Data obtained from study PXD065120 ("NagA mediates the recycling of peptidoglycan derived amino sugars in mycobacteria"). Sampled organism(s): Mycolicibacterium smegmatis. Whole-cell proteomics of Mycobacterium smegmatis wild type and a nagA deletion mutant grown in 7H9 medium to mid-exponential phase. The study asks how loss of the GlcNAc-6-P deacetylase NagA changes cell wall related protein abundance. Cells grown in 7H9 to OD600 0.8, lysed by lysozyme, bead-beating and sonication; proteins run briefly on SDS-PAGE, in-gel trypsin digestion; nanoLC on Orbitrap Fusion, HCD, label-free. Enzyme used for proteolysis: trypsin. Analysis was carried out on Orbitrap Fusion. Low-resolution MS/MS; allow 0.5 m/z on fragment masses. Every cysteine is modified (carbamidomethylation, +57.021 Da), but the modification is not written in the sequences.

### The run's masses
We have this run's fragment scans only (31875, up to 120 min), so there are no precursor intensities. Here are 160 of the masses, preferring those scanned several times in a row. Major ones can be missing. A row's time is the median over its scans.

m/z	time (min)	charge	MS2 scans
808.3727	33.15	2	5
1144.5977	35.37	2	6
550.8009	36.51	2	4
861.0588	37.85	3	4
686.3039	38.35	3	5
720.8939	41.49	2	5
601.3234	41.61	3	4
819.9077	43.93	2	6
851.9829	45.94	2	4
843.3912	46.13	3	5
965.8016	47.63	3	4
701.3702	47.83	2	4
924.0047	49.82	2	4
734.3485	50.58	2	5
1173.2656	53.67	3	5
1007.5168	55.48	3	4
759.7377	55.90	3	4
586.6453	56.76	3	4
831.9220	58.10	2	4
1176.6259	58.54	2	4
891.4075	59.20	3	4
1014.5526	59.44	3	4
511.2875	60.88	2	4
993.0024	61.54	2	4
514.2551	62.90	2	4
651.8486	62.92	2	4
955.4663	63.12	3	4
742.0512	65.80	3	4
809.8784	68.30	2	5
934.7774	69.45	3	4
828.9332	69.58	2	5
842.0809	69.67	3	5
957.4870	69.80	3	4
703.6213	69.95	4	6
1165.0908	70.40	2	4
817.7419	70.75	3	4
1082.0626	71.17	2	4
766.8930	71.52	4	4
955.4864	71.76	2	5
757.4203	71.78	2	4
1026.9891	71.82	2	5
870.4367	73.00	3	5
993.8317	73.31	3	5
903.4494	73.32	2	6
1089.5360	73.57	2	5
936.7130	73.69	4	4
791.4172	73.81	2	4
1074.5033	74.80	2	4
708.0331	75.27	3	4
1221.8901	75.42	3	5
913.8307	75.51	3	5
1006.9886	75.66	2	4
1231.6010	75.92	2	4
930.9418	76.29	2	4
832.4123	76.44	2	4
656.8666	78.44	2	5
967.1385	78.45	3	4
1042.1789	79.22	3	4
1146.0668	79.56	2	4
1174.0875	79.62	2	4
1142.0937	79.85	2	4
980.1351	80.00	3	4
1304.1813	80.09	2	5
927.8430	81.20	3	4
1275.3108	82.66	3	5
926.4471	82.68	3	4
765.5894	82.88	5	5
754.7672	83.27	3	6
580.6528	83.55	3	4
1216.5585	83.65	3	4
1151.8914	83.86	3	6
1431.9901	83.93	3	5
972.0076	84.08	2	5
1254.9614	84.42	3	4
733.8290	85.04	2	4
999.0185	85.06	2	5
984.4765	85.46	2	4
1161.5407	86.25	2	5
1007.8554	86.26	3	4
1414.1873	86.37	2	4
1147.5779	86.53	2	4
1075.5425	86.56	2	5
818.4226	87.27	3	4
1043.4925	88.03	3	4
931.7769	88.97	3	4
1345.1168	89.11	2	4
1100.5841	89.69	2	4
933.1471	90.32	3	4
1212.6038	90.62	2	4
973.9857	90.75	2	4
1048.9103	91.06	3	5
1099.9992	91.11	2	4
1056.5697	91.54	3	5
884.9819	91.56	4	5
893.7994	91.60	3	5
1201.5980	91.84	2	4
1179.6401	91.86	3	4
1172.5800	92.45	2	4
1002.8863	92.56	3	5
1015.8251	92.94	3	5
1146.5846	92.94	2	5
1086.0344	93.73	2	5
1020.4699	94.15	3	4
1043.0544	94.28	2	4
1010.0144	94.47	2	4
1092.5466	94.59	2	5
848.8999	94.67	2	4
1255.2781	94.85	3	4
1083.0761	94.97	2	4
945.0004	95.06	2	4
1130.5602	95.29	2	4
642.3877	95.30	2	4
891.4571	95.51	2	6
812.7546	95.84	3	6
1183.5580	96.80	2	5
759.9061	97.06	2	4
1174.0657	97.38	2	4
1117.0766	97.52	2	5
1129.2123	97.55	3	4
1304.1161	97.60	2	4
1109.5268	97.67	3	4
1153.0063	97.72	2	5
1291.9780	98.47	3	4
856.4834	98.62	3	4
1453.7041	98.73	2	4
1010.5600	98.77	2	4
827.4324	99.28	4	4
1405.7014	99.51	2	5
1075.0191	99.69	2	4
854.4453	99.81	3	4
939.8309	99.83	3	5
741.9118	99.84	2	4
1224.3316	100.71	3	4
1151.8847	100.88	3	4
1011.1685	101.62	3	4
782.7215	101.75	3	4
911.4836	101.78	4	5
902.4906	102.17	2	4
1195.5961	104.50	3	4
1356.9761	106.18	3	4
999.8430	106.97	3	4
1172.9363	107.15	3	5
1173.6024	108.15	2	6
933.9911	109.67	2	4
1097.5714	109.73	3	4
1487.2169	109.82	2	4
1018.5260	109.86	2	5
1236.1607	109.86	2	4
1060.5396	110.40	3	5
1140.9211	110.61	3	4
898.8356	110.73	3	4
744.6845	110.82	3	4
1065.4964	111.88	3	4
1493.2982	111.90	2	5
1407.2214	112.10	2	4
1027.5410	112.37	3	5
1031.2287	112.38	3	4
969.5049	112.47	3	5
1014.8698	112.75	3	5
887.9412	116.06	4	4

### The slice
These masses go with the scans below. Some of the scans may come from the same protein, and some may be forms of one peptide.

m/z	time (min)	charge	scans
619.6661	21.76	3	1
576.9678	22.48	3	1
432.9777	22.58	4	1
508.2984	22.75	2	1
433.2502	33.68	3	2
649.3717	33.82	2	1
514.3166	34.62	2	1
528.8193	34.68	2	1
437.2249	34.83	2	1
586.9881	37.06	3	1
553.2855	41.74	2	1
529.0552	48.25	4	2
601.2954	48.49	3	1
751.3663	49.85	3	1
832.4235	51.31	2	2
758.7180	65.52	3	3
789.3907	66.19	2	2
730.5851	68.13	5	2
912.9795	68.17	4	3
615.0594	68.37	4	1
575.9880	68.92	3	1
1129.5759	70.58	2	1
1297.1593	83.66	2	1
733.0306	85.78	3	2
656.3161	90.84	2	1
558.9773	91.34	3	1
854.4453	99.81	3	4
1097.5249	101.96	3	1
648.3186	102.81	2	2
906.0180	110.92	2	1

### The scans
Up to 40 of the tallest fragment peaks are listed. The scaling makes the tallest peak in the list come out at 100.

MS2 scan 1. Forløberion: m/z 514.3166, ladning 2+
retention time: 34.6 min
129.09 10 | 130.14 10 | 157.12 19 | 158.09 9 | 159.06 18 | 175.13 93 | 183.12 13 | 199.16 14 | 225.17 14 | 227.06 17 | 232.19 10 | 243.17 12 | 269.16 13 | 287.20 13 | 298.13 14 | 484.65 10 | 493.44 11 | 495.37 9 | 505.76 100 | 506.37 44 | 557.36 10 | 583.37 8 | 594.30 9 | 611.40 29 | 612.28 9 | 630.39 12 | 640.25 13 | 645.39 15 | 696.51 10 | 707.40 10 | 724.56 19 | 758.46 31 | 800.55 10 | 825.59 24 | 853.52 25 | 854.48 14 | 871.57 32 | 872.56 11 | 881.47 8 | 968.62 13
Shortlist:
- RILEVIER - almost certain, 99%
Source protein: L-lysine-epsilon aminotransferase (lat, I7FH82)
Ions assigned:
175.13,y1 +R
645.39,y5
758.46,y6 +L
871.57,y7 +I
611.40,b5
724.56,b6 +I
853.52,b7 +E
157.12,y1-H2O
287.20,y2-NH3
495.37,b4-NH3
594.30,b5-NH3
707.40,b6-NH3
129.09,a1
583.37,a5
696.51,a6
505.76,p-H2O^2
612.28,b5 isotope
872.56,y7 isotope

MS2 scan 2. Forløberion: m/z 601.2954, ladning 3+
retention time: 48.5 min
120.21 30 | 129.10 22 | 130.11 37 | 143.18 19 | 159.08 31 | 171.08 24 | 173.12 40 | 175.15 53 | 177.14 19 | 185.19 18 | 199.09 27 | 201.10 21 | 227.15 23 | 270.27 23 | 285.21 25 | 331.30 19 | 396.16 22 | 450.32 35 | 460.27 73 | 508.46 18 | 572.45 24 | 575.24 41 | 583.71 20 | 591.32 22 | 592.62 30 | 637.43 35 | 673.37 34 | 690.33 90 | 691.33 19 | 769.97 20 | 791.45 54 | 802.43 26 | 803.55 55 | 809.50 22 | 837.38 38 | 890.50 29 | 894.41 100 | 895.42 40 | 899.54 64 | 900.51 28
Shortlist:
- TVEHGLATVGFDDEGVR - almost certain, 99%
Source protein: Modulator of DNA gyrase (MSMEG_4464, A0R0P9)
Ions assigned:
175.15,y1 +R
331.30,y3 +GV
460.27,y4 +E
575.24,y5 +D
690.33,y6 +D
837.38,y7 +F
894.41,y8 +G
583.71,y11^2 +ATV
201.10,b2 +TV
637.43,b6
809.50,b8 +AT
791.45,b8-H2O
396.16,b8-H2O^2
890.50,b9-H2O
173.12,a2
120.21,imm. F
691.33,y6 isotope
895.42,y8 isotope

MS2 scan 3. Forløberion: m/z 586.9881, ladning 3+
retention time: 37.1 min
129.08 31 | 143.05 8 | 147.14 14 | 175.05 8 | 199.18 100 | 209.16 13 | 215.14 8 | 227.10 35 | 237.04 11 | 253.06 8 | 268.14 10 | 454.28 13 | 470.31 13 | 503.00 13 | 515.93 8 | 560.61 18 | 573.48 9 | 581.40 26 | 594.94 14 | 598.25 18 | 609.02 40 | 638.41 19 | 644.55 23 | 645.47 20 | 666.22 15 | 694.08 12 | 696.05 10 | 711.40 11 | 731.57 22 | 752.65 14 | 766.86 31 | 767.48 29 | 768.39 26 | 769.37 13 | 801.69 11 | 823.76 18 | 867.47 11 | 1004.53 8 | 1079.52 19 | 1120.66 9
Shortlist:
- LLAADGVDHVSAGVHAVK - almost certain, 99%
Source protein: Modulator of DNA gyrase (MSMEG_4464, A0R0P9)
Ions assigned:
147.14,y1 +K
454.28,y4 +HAV
867.47,y9
1004.53,y10 +H
503.00,y10^2
560.61,y11^2 +D
638.41,y13^2 +GV
696.05,y14^2 +D
731.57,y15^2 +A
766.86,y16^2 +A
823.76,y17^2 +L
227.10,b2 +LL
129.08,y1-H2O
209.16,b2-H2O
594.94,b13-H2O^2
644.55,b14-H2O^2
199.18,a2

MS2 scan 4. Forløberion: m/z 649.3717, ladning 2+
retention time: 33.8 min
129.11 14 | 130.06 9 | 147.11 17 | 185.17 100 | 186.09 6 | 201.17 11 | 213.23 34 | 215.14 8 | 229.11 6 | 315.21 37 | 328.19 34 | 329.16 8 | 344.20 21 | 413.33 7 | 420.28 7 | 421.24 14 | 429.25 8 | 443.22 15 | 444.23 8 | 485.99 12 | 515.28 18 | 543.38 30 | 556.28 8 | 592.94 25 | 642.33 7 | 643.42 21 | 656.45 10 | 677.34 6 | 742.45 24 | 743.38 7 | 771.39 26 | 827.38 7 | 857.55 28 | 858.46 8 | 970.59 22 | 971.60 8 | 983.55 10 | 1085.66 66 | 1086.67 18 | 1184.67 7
Shortlist:
- IVDLDVKAEPAK - almost certain, 99%
Source protein: Alpha-methylacyl-CoA racemase (far, I7G8P8)
Ions assigned:
147.11,y1 +K
315.21,y3 +PA
444.23,y4 +E
515.28,y5 +A
643.42,y6 +K
742.45,y7 +V
857.55,y8 +D
429.25,y8^2
970.59,y9 +L
485.99,y9^2
1085.66,y10 +D
543.38,y10^2
1184.67,y11 +V
592.94,y11^2
213.23,b2 +IV
328.19,b3 +D
556.28,b5 +LD
983.55,b9
129.11,y1-H2O
201.17,y2-NH3
420.28,y8-H2O^2
185.17,a2
413.33,a4
743.38,y7 isotope
858.46,y8 isotope
971.60,y9 isotope
1086.67,y10 isotope

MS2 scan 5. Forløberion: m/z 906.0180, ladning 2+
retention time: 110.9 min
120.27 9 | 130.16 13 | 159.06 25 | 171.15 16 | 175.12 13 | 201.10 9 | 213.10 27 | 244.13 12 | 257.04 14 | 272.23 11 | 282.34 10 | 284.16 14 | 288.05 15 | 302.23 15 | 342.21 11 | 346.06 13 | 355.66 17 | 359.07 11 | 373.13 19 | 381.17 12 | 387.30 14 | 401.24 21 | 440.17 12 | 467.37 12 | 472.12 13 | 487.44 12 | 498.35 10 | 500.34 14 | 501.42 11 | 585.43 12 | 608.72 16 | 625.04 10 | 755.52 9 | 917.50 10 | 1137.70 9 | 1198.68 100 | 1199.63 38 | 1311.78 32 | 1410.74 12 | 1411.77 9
Shortlist:
- IGMVVLPAIVYFVAYR - highly likely, 90%
Source protein: Cytochrome bc1 complex cytochrome b subunit (MSMEG_4263, A0R052)
Ions assigned:
175.12,y1 +R
917.50,y7
1198.68,y10 +PAI
1311.78,y11 +L
1410.74,y12 +V
755.52,y13^2 +V
171.15,b2 +IG
302.23,b3 +M
401.24,b4 +V
500.34,b5 +V
284.16,b3-H2O
585.43,a6
120.27,imm. F
1199.63,y10 isotope
1411.77,y12 isotope

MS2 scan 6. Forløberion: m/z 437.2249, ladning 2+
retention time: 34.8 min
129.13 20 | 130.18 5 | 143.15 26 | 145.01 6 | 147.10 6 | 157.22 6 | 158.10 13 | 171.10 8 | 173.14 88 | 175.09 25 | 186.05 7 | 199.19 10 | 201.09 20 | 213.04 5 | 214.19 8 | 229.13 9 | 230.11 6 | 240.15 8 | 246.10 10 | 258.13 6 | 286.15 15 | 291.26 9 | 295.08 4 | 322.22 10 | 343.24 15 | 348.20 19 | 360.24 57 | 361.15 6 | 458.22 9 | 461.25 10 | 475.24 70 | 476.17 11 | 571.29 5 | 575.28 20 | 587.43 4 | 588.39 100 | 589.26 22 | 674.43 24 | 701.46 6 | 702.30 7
Shortlist:
- DGLLDNAR - almost certain, 99%
Source protein: L-lysine-epsilon aminotransferase (lat, I7FH82)
Ions assigned:
175.09,y1 +R
246.10,y2 +A
360.24,y3 +N
475.24,y4 +D
588.39,y5 +L
701.46,y6 +L
173.14,b2 +DG
286.15,b3 +L
157.22,y1-H2O
158.10,y1-NH3
458.22,y4-NH3
571.29,y5-NH3
145.01,a2
258.13,a3
229.13,y2-NH3 or y4-H2O^2
361.15,y3 isotope
476.17,y4 isotope
589.26,y5 isotope

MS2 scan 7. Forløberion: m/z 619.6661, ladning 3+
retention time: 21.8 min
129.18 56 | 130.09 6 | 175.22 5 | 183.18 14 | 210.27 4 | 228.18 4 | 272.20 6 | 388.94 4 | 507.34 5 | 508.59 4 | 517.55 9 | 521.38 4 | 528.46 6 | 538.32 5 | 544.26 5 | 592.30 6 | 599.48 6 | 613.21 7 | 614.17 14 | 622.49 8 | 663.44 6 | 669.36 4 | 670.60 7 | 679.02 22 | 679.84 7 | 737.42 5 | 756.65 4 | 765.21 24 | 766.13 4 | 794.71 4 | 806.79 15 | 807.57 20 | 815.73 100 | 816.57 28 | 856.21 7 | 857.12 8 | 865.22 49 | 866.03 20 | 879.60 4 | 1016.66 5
Shortlist:
- KVTGDDAHHNLLQRPR - almost certain, 99%
Source protein: Cytochrome bc1 complex cytochrome b subunit (MSMEG_4263, A0R052)
Ions assigned:
175.22,y1 +R
272.20,y2 +P
517.55,y8^2
679.02,y11^2 +DAH
765.21,y13^2 +GD
815.73,y14^2 +T
865.22,y15^2 +V
228.18,b2 +KV
879.60,y7-NH3
210.27,b2-H2O
806.79,y14-H2O^2 or y14-NH3^2

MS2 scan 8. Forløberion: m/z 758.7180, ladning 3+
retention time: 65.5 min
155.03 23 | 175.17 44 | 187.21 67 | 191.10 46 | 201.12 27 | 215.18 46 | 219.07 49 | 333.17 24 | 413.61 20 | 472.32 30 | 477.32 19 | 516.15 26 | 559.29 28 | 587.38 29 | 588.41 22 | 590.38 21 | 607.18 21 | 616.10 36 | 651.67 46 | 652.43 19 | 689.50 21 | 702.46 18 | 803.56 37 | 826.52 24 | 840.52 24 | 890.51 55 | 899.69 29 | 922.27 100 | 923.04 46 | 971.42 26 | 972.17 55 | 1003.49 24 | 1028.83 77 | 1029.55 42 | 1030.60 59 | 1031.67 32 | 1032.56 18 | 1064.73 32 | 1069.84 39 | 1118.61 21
Shortlist:
- M[+15.9949]ANVSLRPAAEDLSTDDLIAR - almost certain, 99%
Source protein: Modulator of DNA gyrase (MSMEG_4464, A0R0P9)
Ions assigned:
175.17,y1 +R
472.32,y4 +LIA
587.38,y5 +D
702.46,y6 +D
803.56,y7 +T
890.51,y8 +S
1003.49,y9 +L
1118.61,y10 +D
922.27,y17^2
971.42,y18^2 +V
1028.83,y19^2 +N
219.07,b2 +M[+15.9949]A
333.17,b3 +N
201.12,b2-H2O
191.10,a2

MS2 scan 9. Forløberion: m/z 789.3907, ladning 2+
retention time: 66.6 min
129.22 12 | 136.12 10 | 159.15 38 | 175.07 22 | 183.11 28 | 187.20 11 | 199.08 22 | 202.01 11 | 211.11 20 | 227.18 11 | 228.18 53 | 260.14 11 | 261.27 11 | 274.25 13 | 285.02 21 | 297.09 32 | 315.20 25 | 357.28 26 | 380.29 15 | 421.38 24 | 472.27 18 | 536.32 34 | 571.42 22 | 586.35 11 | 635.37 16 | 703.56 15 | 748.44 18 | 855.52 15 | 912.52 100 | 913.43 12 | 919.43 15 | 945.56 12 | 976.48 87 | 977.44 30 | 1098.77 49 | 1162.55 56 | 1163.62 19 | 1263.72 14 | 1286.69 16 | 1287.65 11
Shortlist:
- INSTWGGNLVDM[+15.9949]VR - almost certain, 99%
Source protein: L-lysine-epsilon aminotransferase (lat, I7FH82)
Ions assigned:
175.07,y1 +R
274.25,y2 +V
421.38,y3 +M[+15.9949]
536.32,y4 +D
635.37,y5 +V
748.44,y6 +L
919.43,y8 +GN
976.48,y9 +G
1162.55,y10 +W
1263.72,y11 +T
228.18,b2 +IN
315.20,b3 +S
211.11,b2-NH3
297.09,b3-H2O
1286.69,b12-H2O
159.15,imm. W
977.44,y9 isotope
1163.62,y10 isotope
1287.65,b12-H2O isotope

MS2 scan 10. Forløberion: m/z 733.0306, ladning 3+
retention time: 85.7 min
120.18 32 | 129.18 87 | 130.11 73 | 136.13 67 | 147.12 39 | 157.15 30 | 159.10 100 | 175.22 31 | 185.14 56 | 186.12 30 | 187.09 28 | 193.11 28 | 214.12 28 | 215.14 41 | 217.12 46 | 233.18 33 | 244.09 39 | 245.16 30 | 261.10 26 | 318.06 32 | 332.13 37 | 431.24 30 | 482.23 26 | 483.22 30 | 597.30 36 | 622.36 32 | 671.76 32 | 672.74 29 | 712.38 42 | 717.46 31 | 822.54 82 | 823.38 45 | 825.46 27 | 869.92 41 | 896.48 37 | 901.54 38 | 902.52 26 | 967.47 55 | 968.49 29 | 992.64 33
Shortlist:
- VDPFSVSAADKIAALDDYSGR - highly likely, 90%
Source protein: Modulator of DNA gyrase (MSMEG_4464, A0R0P9)
Ions assigned:
175.22,y1 +R
482.23,y4 +YSG
597.30,y5 +D
712.38,y6 +D
825.46,y7 +L
896.48,y8 +A
967.47,y9 +A
869.92,y17^2
215.14,b2 +VD
157.15,y1-H2O
214.12,y2-H2O
431.24,a4
120.18,imm. F
136.13,imm. Y
968.49,y9 isotope

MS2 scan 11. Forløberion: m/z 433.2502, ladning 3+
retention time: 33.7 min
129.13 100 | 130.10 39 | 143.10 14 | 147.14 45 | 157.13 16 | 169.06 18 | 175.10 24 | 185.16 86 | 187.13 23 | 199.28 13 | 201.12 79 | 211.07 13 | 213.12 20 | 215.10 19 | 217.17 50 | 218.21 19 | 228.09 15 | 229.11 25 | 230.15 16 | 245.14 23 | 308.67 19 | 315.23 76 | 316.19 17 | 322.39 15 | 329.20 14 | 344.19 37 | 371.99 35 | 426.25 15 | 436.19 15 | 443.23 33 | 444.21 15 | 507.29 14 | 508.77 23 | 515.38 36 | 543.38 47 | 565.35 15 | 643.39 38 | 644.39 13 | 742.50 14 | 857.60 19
The same neutral mass as scan 4, in a different charge state and at about the same time. The peaks in common include that scan's b2, y1, y3, y5, y6, y7, y8 and y10^2.
Shortlist:
- IVDLDVKAEPAK - almost certain, 99%
Source protein: Alpha-methylacyl-CoA racemase (far, I7G8P8)
Ions assigned:
147.14,y1 +K
218.21,y2 +A
315.23,y3 +P
515.38,y5 +AE
643.39,y6 +K
322.39,y6^2
742.50,y7 +V
371.99,y7^2
857.60,y8 +D
543.38,y10^2 +DL
213.12,b2 +IV
129.13,y1-H2O
201.12,y2-NH3
426.25,y4-H2O
185.16,a2
644.39,y6 isotope

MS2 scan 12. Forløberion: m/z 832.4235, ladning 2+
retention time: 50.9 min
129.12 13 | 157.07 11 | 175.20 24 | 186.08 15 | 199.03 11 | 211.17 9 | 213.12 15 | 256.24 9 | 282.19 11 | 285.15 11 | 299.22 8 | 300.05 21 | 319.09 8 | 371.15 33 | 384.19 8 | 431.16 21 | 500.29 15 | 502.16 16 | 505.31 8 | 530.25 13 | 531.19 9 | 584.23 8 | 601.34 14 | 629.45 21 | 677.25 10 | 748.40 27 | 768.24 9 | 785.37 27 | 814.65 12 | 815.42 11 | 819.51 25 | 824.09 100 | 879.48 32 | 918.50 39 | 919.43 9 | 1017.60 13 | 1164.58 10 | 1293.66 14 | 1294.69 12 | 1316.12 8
Shortlist:
- RVDEVADNVFAVSSR - highly likely, 90%
Source protein: L-lysine-epsilon aminotransferase (lat, I7FH82)
Ions assigned:
175.20,y1 +R
879.48,y8
1164.58,y11 +VAD
1293.66,y12 +E
256.24,b2 +RV
371.15,b3 +D
500.29,b4 +E
785.37,b7 +VAD
157.07,y1-H2O
748.40,y7-NH3
129.12,a1
431.16,y4-NH3 or y8-H2O^2
1294.69,y12 isotope

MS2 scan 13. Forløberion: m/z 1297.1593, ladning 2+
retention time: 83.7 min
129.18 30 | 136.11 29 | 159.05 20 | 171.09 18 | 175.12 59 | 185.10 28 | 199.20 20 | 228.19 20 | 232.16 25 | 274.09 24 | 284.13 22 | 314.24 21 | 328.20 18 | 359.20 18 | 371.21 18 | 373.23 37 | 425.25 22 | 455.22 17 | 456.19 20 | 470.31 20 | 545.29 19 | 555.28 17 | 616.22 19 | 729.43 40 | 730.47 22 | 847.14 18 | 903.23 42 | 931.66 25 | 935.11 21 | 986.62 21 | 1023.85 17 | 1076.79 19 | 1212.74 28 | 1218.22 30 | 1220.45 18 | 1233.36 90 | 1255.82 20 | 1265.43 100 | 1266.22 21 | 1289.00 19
Shortlist:
- VVELGGIGPGPHAAM[+15.9949]M[+15.9949]LSDLGADVVR - highly likely, 90%
Source protein: Alpha-methylacyl-CoA racemase (far, I7G8P8)
Ions assigned:
175.12,y1 +R
274.09,y2 +V
373.23,y3 +V
616.22,y6 +GAD
729.43,y7 +L
931.66,y9 +SD
935.11,y18^2
199.20,b2 +VV
328.20,b3 +E
555.28,b6 +LGG
1255.82,b14
171.09,a2
470.31,a5 or y4-H2O
730.47,y7 isotope

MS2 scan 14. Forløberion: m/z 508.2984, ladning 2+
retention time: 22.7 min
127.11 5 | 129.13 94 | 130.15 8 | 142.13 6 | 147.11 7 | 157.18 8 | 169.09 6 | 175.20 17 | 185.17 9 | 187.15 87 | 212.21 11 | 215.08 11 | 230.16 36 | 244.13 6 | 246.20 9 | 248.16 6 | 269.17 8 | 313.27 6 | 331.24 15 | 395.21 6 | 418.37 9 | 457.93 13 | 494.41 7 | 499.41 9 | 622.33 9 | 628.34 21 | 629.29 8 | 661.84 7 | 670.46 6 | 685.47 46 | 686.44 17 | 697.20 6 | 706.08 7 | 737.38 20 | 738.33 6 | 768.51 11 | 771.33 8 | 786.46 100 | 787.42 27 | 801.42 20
Shortlist:
- TKTGPLSGVR - almost certain, 99%
Source protein: Alpha-methylacyl-CoA racemase (far, I7G8P8)
Ions assigned:
175.20,y1 +R
418.37,y4 +SGV
628.34,y6 +PL
685.47,y7 +G
786.46,y8 +T
457.93,y9^2 +K
230.16,b2 +TK
157.18,y1-H2O
768.51,y8-H2O
212.21,b2-H2O
331.24,b3 or y3
499.41,p-H2O^2
629.29,y6 isotope
686.44,y7 isotope
787.42,y8 isotope

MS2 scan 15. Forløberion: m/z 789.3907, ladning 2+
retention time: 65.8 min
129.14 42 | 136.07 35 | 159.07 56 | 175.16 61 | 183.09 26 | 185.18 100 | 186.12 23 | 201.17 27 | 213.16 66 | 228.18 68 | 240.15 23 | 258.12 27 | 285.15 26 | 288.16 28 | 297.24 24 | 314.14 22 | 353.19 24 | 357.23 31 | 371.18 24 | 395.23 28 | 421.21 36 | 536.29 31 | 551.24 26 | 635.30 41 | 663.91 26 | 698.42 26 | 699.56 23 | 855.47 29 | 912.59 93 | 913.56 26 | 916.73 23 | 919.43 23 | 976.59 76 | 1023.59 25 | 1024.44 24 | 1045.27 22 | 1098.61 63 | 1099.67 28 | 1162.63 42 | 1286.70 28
Same precursor as scan 9. The peaks in common include that scan's b2, y1, y3, y4, y5, y8, y9 and y10.
Shortlist:
- INSTWGGNLVDM[+15.9949]VR - almost certain, 99%
Source protein: L-lysine-epsilon aminotransferase (lat, I7FH82)
Ions assigned:
175.16,y1 +R
421.21,y3 +M[+15.9949]V
536.29,y4 +D
635.30,y5 +V
919.43,y8 +GNL
976.59,y9 +G
1162.63,y10 +W
228.18,b2 +IN
297.24,b3-H2O
698.42,b7-H2O
1286.70,b12-H2O
159.07,imm. W

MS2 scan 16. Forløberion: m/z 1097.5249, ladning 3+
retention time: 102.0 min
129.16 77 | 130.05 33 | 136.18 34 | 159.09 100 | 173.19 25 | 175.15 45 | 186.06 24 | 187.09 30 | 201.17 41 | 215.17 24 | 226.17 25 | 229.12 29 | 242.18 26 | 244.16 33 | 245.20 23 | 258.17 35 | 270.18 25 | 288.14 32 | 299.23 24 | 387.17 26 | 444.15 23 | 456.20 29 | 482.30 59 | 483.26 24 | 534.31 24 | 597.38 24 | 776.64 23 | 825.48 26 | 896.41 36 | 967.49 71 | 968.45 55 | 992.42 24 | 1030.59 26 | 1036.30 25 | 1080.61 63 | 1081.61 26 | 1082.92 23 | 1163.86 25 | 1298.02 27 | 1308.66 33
Relative to scan 10, this peptide measures about 1093.48 Da heavier. The peaks in common include scan 10's y1, y4, y7, y8 and y9. Shifted by that mass: that scan's b2 to 1308.66 (b11 here).
Shortlist:
- DATWVSDYRVDPFSVSAADKIAALDDYSGR - highly likely, 90%
Source protein: Modulator of DNA gyrase (MSMEG_4464, A0R0P9)
Ions assigned:
175.15,y1 +R
482.30,y4 +YSG
299.23,y5^2 +D
825.48,y7 +LD
896.41,y8 +A
967.49,y9 +A
1080.61,y10 +I
992.42,y19^2
187.09,b2 +DA
288.14,b3 +T
1308.66,b11
215.17,y2-NH3
270.18,b3-H2O
456.20,b4-H2O
597.38,y5 or b10^2
136.18,imm. Y
159.09,imm. W
483.26,y4 isotope
968.45,y9 isotope
1081.61,y10 isotope

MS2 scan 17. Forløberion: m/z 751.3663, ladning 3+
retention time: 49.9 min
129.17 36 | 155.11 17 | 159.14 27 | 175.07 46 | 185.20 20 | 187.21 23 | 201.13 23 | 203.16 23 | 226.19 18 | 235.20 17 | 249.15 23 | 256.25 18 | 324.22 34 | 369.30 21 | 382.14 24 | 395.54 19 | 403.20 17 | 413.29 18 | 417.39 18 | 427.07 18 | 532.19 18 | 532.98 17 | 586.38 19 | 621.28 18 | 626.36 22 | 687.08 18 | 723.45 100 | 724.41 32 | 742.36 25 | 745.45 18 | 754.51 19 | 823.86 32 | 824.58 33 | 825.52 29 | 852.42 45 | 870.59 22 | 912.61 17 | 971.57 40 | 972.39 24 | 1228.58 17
Shortlist:
- HWAGVSDVATGAEFTPNTHVR - almost certain, 99%
Source protein: Serine-type D-Ala-D-Ala carboxypeptidase (MSMEI_6601, I7GBN0)
Ions assigned:
175.07,y1 +R
626.36,y5
723.45,y6 +P
824.58,y7 +T
971.57,y8 +F
586.38,y10^2 +AE
1228.58,y11 +G
324.22,b2 +HW
852.42,b8
427.07,b8^2
256.25,y2-H2O
912.61,b18-H2O^2
745.45,p-H2O^3
159.14,imm. W
724.41,y6 isotope
972.39,y8 isotope

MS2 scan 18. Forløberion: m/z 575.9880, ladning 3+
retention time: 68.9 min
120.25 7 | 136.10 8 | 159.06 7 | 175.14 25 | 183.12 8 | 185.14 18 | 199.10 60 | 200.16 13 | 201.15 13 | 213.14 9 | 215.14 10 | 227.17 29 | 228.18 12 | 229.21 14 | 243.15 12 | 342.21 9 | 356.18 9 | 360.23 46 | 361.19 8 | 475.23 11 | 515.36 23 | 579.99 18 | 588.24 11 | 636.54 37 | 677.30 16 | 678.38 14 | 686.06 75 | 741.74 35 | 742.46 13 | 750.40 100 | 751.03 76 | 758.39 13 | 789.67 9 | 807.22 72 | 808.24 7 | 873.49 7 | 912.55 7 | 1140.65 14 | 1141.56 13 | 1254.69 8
Compared with scan 6, the neutral mass is about 852.51 Da heavier. The peaks in common include that scan's y1, y3, y4 and y5.
Shortlist:
- ILEVIERDGLLDNAR - almost certain, 99%
Source protein: L-lysine-epsilon aminotransferase (lat, I7FH82)
Ions assigned:
175.14,y1 +R
360.23,y3 +NA
475.23,y4 +D
588.24,y5 +L
758.39,y7 +GL
873.49,y8 +D
515.36,y9^2 +R
579.99,y10^2 +E
636.54,y11^2 +I
686.06,y12^2 +V
750.40,y13^2 +E
807.22,y14^2 +L
227.17,b2 +IL
356.18,b3 +E
342.21,y3-H2O
1254.69,y11-NH3
199.10,a2
229.21,y2-NH3 or y4-H2O^2
361.19,y3 isotope

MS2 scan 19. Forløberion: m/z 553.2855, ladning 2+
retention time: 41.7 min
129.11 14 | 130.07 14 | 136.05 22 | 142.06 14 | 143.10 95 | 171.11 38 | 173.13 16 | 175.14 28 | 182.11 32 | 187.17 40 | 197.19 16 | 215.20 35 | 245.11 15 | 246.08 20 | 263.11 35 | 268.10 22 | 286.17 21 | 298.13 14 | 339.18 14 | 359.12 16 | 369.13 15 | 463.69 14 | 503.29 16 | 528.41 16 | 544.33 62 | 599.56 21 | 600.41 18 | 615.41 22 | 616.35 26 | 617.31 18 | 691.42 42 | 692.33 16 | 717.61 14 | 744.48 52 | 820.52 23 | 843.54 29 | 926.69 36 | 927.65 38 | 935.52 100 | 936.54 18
Shortlist:
- AVDEFGQAIR - almost certain, 99%
Source protein: GntR-family transcriptional regulator (MSMEI_0175, I7G1C0)
Ions assigned:
175.14,y1 +R
359.12,y3 +AI
691.42,y6 +FGQ
820.52,y7 +E
935.52,y8 +D
171.11,b2 +AV
286.17,b3 +D
268.10,b3-H2O
143.10,a2
692.33,y6 isotope
936.54,y8 isotope

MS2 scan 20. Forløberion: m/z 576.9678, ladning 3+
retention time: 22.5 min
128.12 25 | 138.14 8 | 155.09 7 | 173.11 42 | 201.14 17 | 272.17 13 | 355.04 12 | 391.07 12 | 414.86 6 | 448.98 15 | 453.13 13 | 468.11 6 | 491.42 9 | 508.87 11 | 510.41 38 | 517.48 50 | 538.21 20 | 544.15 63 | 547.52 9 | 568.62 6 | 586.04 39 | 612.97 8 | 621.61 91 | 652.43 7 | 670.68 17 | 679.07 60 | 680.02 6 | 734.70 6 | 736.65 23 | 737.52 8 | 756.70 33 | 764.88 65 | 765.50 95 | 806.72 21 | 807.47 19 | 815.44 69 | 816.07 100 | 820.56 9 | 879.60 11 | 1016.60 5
Compared with scan 7, the neutral mass is about 128.09 Da lighter. Shared peaks include that scan's y2, y8^2, y11^2, y13^2 and y14^2.
Shortlist:
- VTGDDAHHNLLQRPR - almost certain, 99%
Source protein: Cytochrome bc1 complex cytochrome b subunit (MSMEG_4263, A0R052)
Ions assigned:
272.17,y2 +PR
448.98,y7^2
517.48,y8^2 +H
586.04,y9^2 +H
391.07,y9^3
621.61,y10^2 +A
414.86,y10^3
679.07,y11^2 +D
453.13,y11^3
736.65,y12^2 +D
491.42,y12^3
764.88,y13^2 +G
510.41,y13^3
815.44,y14^2 +T
544.15,y14^3
201.14,b2 +VT
652.43,y5-NH3
879.60,y7-NH3
1016.60,y8-NH3
355.04,b4-H2O
173.11,a2
538.21,y4-H2O or y14-H2O^3

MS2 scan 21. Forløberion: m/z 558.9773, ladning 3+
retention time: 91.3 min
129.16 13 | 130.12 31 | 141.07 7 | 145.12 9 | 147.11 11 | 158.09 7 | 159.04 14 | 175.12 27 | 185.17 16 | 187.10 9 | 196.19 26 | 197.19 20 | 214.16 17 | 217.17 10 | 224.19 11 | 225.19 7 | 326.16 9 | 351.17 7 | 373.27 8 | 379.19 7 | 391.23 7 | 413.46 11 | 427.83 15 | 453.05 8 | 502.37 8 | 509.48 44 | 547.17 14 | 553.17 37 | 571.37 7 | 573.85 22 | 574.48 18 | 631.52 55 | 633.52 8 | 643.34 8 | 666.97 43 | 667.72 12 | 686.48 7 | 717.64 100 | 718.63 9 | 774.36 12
Shortlist:
- QLTADEIRDLFVVR - almost certain, 99%
Source protein: GntR-family transcriptional regulator (MSMEI_0175, I7G1C0)
Ions assigned:
175.12,y1 +R
373.27,y3 +VV
187.10,y3^2
633.52,y5 +LF
453.05,y7^2 +RD
509.48,y8^2 +I
573.85,y9^2 +E
631.52,y10^2 +D
666.97,y11^2 +A
717.64,y12^2 +T
774.36,y13^2 +L
158.09,y1-NH3
502.37,y4-H2O
224.19,b2-H2O
326.16,b3-NH3
214.16,a2
553.17,p-H2O^3

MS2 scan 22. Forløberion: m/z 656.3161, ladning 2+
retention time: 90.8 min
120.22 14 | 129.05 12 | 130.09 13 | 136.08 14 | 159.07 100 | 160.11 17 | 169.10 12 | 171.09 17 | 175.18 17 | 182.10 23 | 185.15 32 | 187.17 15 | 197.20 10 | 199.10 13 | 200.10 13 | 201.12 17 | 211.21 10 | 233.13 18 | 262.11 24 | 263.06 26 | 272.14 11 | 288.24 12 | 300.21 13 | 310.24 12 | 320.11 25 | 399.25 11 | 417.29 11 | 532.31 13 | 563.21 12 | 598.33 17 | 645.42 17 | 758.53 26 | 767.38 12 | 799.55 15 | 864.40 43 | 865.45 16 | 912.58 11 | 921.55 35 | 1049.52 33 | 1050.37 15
Shortlist:
- DM[+15.9949]GAYLLDELR - almost certain, 99%
Source protein: L-lysine-epsilon aminotransferase (lat, I7FH82)
Ions assigned:
175.18,y1 +R
288.24,y2 +L
417.29,y3 +E
532.31,y4 +D
645.42,y5 +L
758.53,y6 +L
921.55,y7 +Y
1049.52,y9 +GA
263.06,b2 +DM[+15.9949]
320.11,b3 +G
399.25,y3-H2O
136.08,imm. Y
1050.37,y9 isotope

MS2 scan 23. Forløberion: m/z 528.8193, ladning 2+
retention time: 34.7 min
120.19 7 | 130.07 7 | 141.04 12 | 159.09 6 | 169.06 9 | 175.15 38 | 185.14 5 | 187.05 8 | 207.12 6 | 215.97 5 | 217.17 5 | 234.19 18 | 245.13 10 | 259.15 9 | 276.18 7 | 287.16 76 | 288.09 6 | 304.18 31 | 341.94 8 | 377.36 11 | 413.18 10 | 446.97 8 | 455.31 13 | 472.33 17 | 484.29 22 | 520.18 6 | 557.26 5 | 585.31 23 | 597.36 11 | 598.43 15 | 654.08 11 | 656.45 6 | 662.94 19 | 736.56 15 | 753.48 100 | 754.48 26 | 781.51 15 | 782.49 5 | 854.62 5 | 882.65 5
Shortlist:
- FRPALPVTR - almost certain, 99%
Source protein: L-lysine-epsilon aminotransferase (lat, I7FH82)
Ions assigned:
175.15,y1 +R
656.45,y6
753.48,y7 +P
377.36,y7^2
304.18,b2 +FR
781.51,b7
882.65,b8 +T
259.15,y2-NH3
287.16,b2-NH3
854.62,a8
472.33,y4 or b4
585.31,y5 or b5
754.48,y7 isotope
782.49,b7 isotope

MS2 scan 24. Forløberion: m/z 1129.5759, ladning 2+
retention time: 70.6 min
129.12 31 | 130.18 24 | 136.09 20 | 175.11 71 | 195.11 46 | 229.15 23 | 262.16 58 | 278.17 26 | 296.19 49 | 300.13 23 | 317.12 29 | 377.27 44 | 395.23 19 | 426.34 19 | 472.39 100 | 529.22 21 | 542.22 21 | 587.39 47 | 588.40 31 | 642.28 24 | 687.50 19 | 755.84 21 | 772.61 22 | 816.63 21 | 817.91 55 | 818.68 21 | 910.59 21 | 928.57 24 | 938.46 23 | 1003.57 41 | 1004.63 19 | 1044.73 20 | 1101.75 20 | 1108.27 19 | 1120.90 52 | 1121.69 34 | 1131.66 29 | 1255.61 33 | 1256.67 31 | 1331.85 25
Compared with scan 8, the neutral mass is about 15.99 Da lighter. The peaks in common include scan 8's y4, y5 and y9. Moved by the same mass: that scan's b3 to 317.12.
Shortlist:
- MANVSLRPAAEDLSTDDLIAR - highly likely, 90%
Source protein: Modulator of DNA gyrase (MSMEG_4464, A0R0P9)
Ions assigned:
472.39,y4
587.39,y5 +D
1003.57,y9
317.12,b3 +MAN
772.61,b7
1255.61,b12
229.15,y2-NH3
300.13,b3-NH3
175.11,y1 or a2
1120.90,p-H2O^2
1004.63,y9 isotope
1256.67,b12 isotope

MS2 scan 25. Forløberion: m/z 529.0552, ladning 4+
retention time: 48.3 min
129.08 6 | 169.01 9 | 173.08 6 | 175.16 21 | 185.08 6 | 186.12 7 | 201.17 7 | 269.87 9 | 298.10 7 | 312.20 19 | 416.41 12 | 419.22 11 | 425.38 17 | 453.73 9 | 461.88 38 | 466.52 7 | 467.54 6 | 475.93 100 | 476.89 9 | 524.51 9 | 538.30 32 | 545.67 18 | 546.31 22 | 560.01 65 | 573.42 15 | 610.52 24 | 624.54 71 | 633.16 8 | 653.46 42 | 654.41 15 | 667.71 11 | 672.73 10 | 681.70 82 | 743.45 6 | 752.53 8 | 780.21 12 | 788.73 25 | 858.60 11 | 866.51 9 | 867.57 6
Shortlist:
- VRRPGGLTLPAENVDLLHR - almost certain, 99%
Source protein: Alpha-methylacyl-CoA racemase (far, I7G8P8)
Ions assigned:
175.16,y1 +R
312.20,y2 +H
425.38,y3 +L
538.30,y4 +L
269.87,y4^2
653.46,y5 +D
752.53,y6 +V
866.51,y7 +N
129.08,b2^2 +VR
419.22,b8^2
475.93,b9^2 +L
524.51,b10^2 +P
560.01,b11^2 +A
624.54,b12^2 +E
681.70,b13^2 +N
788.73,b15^2 +VD
573.42,y10-H2O^2
654.41,y5 isotope
867.57,y7 isotope

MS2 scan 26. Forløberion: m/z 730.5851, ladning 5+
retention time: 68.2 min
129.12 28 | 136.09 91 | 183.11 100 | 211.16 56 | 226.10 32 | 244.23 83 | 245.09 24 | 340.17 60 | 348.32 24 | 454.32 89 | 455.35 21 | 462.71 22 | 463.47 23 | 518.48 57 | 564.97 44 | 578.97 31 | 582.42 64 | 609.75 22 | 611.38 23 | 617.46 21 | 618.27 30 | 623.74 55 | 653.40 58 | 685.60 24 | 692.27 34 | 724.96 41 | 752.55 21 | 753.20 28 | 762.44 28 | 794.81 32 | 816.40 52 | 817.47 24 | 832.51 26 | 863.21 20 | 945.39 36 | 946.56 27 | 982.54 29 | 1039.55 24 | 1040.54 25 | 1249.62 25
Shortlist:
- LPHGAYVELHQPLGPVDEHGHPIPLEYAGAPLPK - highly likely, 90%
Source protein: Cytochrome bc1 complex cytochrome b subunit (MSMEG_4263, A0R052)
Ions assigned:
244.23,y2 +PK
454.32,y4 +PL
582.42,y6 +GA
653.40,y7 +A
816.40,y8 +Y
609.75,y17^3
211.16,b2 +LP
348.32,b3 +H
623.74,b11^2
762.44,b21^3
794.81,b22^3 +P
129.12,y1-H2O
226.10,y2-H2O
1040.54,y10-H2O
183.11,a2
611.38,a6
945.39,y9 or b26^3
136.09,imm. Y
455.35,y4 isotope
817.47,y8 isotope

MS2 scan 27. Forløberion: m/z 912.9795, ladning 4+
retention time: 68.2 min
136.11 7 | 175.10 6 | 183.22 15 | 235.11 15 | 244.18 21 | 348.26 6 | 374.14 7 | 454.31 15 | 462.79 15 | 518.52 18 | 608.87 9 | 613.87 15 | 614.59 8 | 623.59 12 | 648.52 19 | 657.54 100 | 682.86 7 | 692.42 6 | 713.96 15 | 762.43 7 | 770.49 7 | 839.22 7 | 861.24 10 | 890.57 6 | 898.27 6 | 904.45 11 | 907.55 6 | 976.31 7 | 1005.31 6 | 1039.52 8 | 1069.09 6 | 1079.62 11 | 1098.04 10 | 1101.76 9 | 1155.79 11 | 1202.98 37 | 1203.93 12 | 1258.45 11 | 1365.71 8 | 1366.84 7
The same neutral mass as scan 26, in a different charge state and at about the same time. The peaks in common include scan 26's b3, b11^2, y2 and y4.
Shortlist:
- LPHGAYVELHQPLGPVDEHGHPIPLEYAGAPLPK - highly likely, 90%
Source protein: Cytochrome bc1 complex cytochrome b subunit (MSMEG_4263, A0R052)
Ions assigned:
244.18,y2 +PK
454.31,y4 +PL
1155.79,y11
1365.71,y13 +PI
1069.09,y20^2
1098.04,y21^2 +G
1202.98,y23^2 +PL
890.57,y25^3 +HQ
348.26,b3 +LPH
623.59,b11^2
608.87,b17^3
183.22,a2
904.45,y17-H2O^2 or b17-NH3^2
136.11,imm. Y
1366.84,y13 isotope

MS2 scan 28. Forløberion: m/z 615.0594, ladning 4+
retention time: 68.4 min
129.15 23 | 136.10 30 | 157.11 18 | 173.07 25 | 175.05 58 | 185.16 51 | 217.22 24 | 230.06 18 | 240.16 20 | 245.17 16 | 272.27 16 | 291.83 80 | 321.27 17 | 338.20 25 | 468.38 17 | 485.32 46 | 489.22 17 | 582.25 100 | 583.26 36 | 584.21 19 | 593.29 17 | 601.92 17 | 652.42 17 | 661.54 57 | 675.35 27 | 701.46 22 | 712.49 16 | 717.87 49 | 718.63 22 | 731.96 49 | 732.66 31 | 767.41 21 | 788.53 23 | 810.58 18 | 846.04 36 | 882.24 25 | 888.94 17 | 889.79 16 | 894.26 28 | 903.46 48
Shortlist:
- ATGSLRDERESFLLDGGAPFYR - almost certain, 99%
Source protein: Alpha-methylacyl-CoA racemase (far, I7G8P8)
Ions assigned:
175.05,y1 +R
338.20,y2 +Y
485.32,y3 +F
582.25,y4 +P
291.83,y4^2
767.41,y7 +GGA
882.24,y8 +D
173.07,b2 +AT
230.06,b3 +G
701.46,b7
601.92,b11^2
675.35,b12^2 +F
731.96,b13^2 +L
788.53,b14^2 +L
846.04,b15^2 +D
157.11,y1-H2O
136.10,imm. Y
583.26,y4 isotope

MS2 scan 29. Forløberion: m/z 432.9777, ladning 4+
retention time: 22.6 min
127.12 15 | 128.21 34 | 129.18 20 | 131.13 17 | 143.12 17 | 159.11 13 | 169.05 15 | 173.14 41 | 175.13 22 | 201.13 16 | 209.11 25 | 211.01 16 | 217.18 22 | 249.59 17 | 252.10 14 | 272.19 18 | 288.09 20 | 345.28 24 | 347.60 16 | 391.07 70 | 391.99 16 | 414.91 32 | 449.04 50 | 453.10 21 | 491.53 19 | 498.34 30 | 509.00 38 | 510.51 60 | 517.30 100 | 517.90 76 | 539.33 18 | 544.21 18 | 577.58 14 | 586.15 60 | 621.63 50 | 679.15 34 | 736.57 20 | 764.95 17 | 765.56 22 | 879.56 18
Same neutral mass as scan 20, in a different charge state and at about the same time. Shared peaks include scan 20's y10^3, y11^2, y11^3, y12^2, y12^3, y13^2, y13^3 and y14^3.
Shortlist:
- VTGDDAHHNLLQRPR - almost certain, 99%
Source protein: Cytochrome bc1 complex cytochrome b subunit (MSMEG_4263, A0R052)
Ions assigned:
175.13,y1 +R
272.19,y2 +P
449.04,y7^2
517.30,y8^2 +H
586.15,y9^2 +H
391.07,y9^3
621.63,y10^2 +A
414.91,y10^3
679.15,y11^2 +D
453.10,y11^3
736.57,y12^2 +D
491.53,y12^3
764.95,y13^2 +G
510.51,y13^3
544.21,y14^3 +T
201.13,b2 +VT
539.33,y4-NH3
879.56,y7-NH3
173.14,a2
345.28,y8^3 or a4

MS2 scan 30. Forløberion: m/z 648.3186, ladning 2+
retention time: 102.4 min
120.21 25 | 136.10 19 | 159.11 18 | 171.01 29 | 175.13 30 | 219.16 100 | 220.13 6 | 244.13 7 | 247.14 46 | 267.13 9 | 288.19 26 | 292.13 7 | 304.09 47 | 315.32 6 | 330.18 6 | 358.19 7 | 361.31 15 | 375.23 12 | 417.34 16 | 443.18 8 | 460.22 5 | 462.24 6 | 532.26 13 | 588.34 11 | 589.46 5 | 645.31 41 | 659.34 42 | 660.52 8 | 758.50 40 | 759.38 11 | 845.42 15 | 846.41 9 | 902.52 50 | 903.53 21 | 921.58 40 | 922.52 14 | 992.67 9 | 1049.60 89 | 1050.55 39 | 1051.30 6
Compared with scan 22, this peptide measures about 16.00 Da lighter. Recurring here: scan 22's y1, y2, y3, y4, y5, y6, y7 and y9. Moved by the same mass: that scan's b2 to 247.14, b3 to 304.09.
Shortlist:
- DMGAYLLDELR - almost certain, 99%
Source protein: L-lysine-epsilon aminotransferase (lat, I7FH82)
Ions assigned:
175.13,y1 +R
288.19,y2 +L
417.34,y3 +E
532.26,y4 +D
645.31,y5 +L
758.50,y6 +L
921.58,y7 +Y
992.67,y8 +A
1049.60,y9 +G
247.14,b2 +DM
304.09,b3 +G
375.23,b4 +A
358.19,b4-NH3
219.16,a2
136.10,imm. Y
759.38,y6 isotope
922.52,y7 isotope
1050.55,y9 isotope

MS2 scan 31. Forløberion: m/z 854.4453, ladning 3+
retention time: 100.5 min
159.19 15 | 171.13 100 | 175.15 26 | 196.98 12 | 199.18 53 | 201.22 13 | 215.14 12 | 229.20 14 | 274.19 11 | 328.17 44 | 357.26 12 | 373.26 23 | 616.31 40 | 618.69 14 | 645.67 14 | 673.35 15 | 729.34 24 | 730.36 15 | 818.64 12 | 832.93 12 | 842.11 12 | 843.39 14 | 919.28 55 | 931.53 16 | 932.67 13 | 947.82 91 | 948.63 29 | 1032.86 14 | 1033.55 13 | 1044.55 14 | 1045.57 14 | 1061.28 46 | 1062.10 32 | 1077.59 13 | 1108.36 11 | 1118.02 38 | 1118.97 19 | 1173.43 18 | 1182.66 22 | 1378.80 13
Relative to scan 13, this peptide measures about 31.99 Da lighter. Recurring here: scan 13's b2, b3, y1, y2, y3, y6, y7 and y9. Moved by the same mass, divided by the ion's charge: that scan's y18^2 to 919.28.
Shortlist:
- VVELGGIGPGPHAAMMLSDLGADVVR - almost certain, 99%
Source protein: Alpha-methylacyl-CoA racemase (far, I7G8P8)
Ions assigned:
175.15,y1 +R
274.19,y2 +V
373.26,y3 +V
616.31,y6 +GAD
729.34,y7 +L
931.53,y9 +SD
1044.55,y10 +L
842.11,y16^2
919.28,y18^2 +PG
947.82,y19^2 +G
1032.86,y21^2 +GI
1061.28,y22^2 +G
1118.02,y23^2 +L
199.18,b2 +VV
328.17,b3 +E
832.93,y16-H2O^2
171.13,a2

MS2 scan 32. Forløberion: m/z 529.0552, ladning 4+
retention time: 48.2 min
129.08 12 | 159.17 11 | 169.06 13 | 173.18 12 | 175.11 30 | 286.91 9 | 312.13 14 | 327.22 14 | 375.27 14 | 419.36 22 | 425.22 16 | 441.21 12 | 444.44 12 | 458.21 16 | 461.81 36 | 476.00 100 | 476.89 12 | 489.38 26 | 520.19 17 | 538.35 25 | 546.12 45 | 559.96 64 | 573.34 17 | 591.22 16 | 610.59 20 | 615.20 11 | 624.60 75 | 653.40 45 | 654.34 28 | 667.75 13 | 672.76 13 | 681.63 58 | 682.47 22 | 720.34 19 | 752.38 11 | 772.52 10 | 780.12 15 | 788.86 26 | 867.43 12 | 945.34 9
The same precursor as scan 25 and at about the same time. Recurring here: scan 25's b13^2, b15^2, y1, y2, y3, y4, y5 and y6.
Shortlist:
- VRRPGGLTLPAENVDLLHR - almost certain, 99%
Source protein: Alpha-methylacyl-CoA racemase (far, I7G8P8)
Ions assigned:
175.11,y1 +R
312.13,y2 +H
425.22,y3 +L
538.35,y4 +L
653.40,y5 +D
327.22,y5^2
752.38,y6 +V
129.08,b2^2 +VR
419.36,b8^2
476.00,b9^2 +L
559.96,b11^2 +PA
624.60,b12^2 +E
681.63,b13^2 +N
788.86,b15^2 +VD
573.34,y10-H2O^2

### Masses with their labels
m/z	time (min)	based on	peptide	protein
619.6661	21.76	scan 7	KVTGDDAHHNLLQRPR	Cytochrome bc1 complex cytochrome b subunit (A0R052)
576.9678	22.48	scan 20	VTGDDAHHNLLQRPR	Cytochrome bc1 complex cytochrome b subunit (A0R052)
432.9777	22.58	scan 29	VTGDDAHHNLLQRPR	Cytochrome bc1 complex cytochrome b subunit (A0R052)
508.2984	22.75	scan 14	TKTGPLSGVR	far
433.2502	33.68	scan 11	IVDLDVKAEPAK	far
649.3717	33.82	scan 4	IVDLDVKAEPAK	far
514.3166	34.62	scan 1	RILEVIER	lat
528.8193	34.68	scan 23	FRPALPVTR	lat
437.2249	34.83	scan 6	DGLLDNAR	lat
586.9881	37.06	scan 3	LLAADGVDHVSAGVHAVK	Modulator of DNA gyrase (A0R0P9)
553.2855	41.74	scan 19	AVDEFGQAIR	GntR-family transcriptional regulator (I7G1C0)
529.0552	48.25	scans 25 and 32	VRRPGGLTLPAENVDLLHR	far
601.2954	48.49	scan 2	TVEHGLATVGFDDEGVR	Modulator of DNA gyrase (A0R0P9)
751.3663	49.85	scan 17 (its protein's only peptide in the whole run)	HWAGVSDVATGAEFTPNTHVR	Serine-type D-Ala-D-Ala carboxypeptidase (I7GBN0) (rests on one peptide)
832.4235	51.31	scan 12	RVDEVADNVFAVSSR	lat
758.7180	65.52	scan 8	M[+15.9949]ANVSLRPAAEDLSTDDLIAR	Modulator of DNA gyrase (A0R0P9)
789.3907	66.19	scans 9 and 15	INSTWGGNLVDM[+15.9949]VR	lat
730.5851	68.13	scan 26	LPHGAYVELHQPLGPVDEHGHPIPLEYAGAPLPK	Cytochrome bc1 complex cytochrome b subunit (A0R052)
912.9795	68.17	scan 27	LPHGAYVELHQPLGPVDEHGHPIPLEYAGAPLPK	Cytochrome bc1 complex cytochrome b subunit (A0R052)
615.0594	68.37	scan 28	ATGSLRDERESFLLDGGAPFYR	far
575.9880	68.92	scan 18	ILEVIERDGLLDNAR	lat
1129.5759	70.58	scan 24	MANVSLRPAAEDLSTDDLIAR	Modulator of DNA gyrase (A0R0P9)
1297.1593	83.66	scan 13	VVELGGIGPGPHAAM[+15.9949]M[+15.9949]LSDLGADVVR	far
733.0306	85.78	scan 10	VDPFSVSAADKIAALDDYSGR	Modulator of DNA gyrase (A0R0P9)
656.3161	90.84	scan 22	DM[+15.9949]GAYLLDELR	lat
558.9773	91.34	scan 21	QLTADEIRDLFVVR	GntR-family transcriptional regulator (I7G1C0)
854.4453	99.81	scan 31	VVELGGIGPGPHAAMMLSDLGADVVR	far
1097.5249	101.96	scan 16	DATWVSDYRVDPFSVSAADKIAALDDYSGR	Modulator of DNA gyrase (A0R0P9)
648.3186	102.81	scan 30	DMGAYLLDELR	lat
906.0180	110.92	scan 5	IGMVVLPAIVYFVAYR	Cytochrome bc1 complex cytochrome b subunit (A0R052)

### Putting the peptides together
- Scans 1, 6, 9, 12, 15, 18, 22, 23 and 30: 7 peptides of L-lysine-epsilon aminotransferase (lat, I7FH82). These scans cover residues 318-346, 349-375 and 429-437 of its 454 residues.
- Scans 2, 3, 8, 10, 16 and 24: 5 peptides of Modulator of DNA gyrase (MSMEG_4464, A0R0P9). These scans cover residues 120-167, 314-330 and 377-397 of its 505 residues.
- Scans 4, 11, 13, 14, 25, 28, 31 and 32: 5 peptides of Alpha-methylacyl-CoA racemase (far, I7G8P8). These scans cover residues 2-56, 60-71 and 206-227 of its 360 residues.
- Scans 5, 7, 20, 26, 27 and 29: 4 peptides of Cytochrome bc1 complex cytochrome b subunit (MSMEG_4263, A0R052). These scans cover residues 353-368, 413-428 and 453-486 of its 546 residues.
- Scans 19 and 21: 2 peptides of GntR-family transcriptional regulator (MSMEI_0175, I7G1C0). These scans cover residues 76-89 and 114-123 of its 223 residues.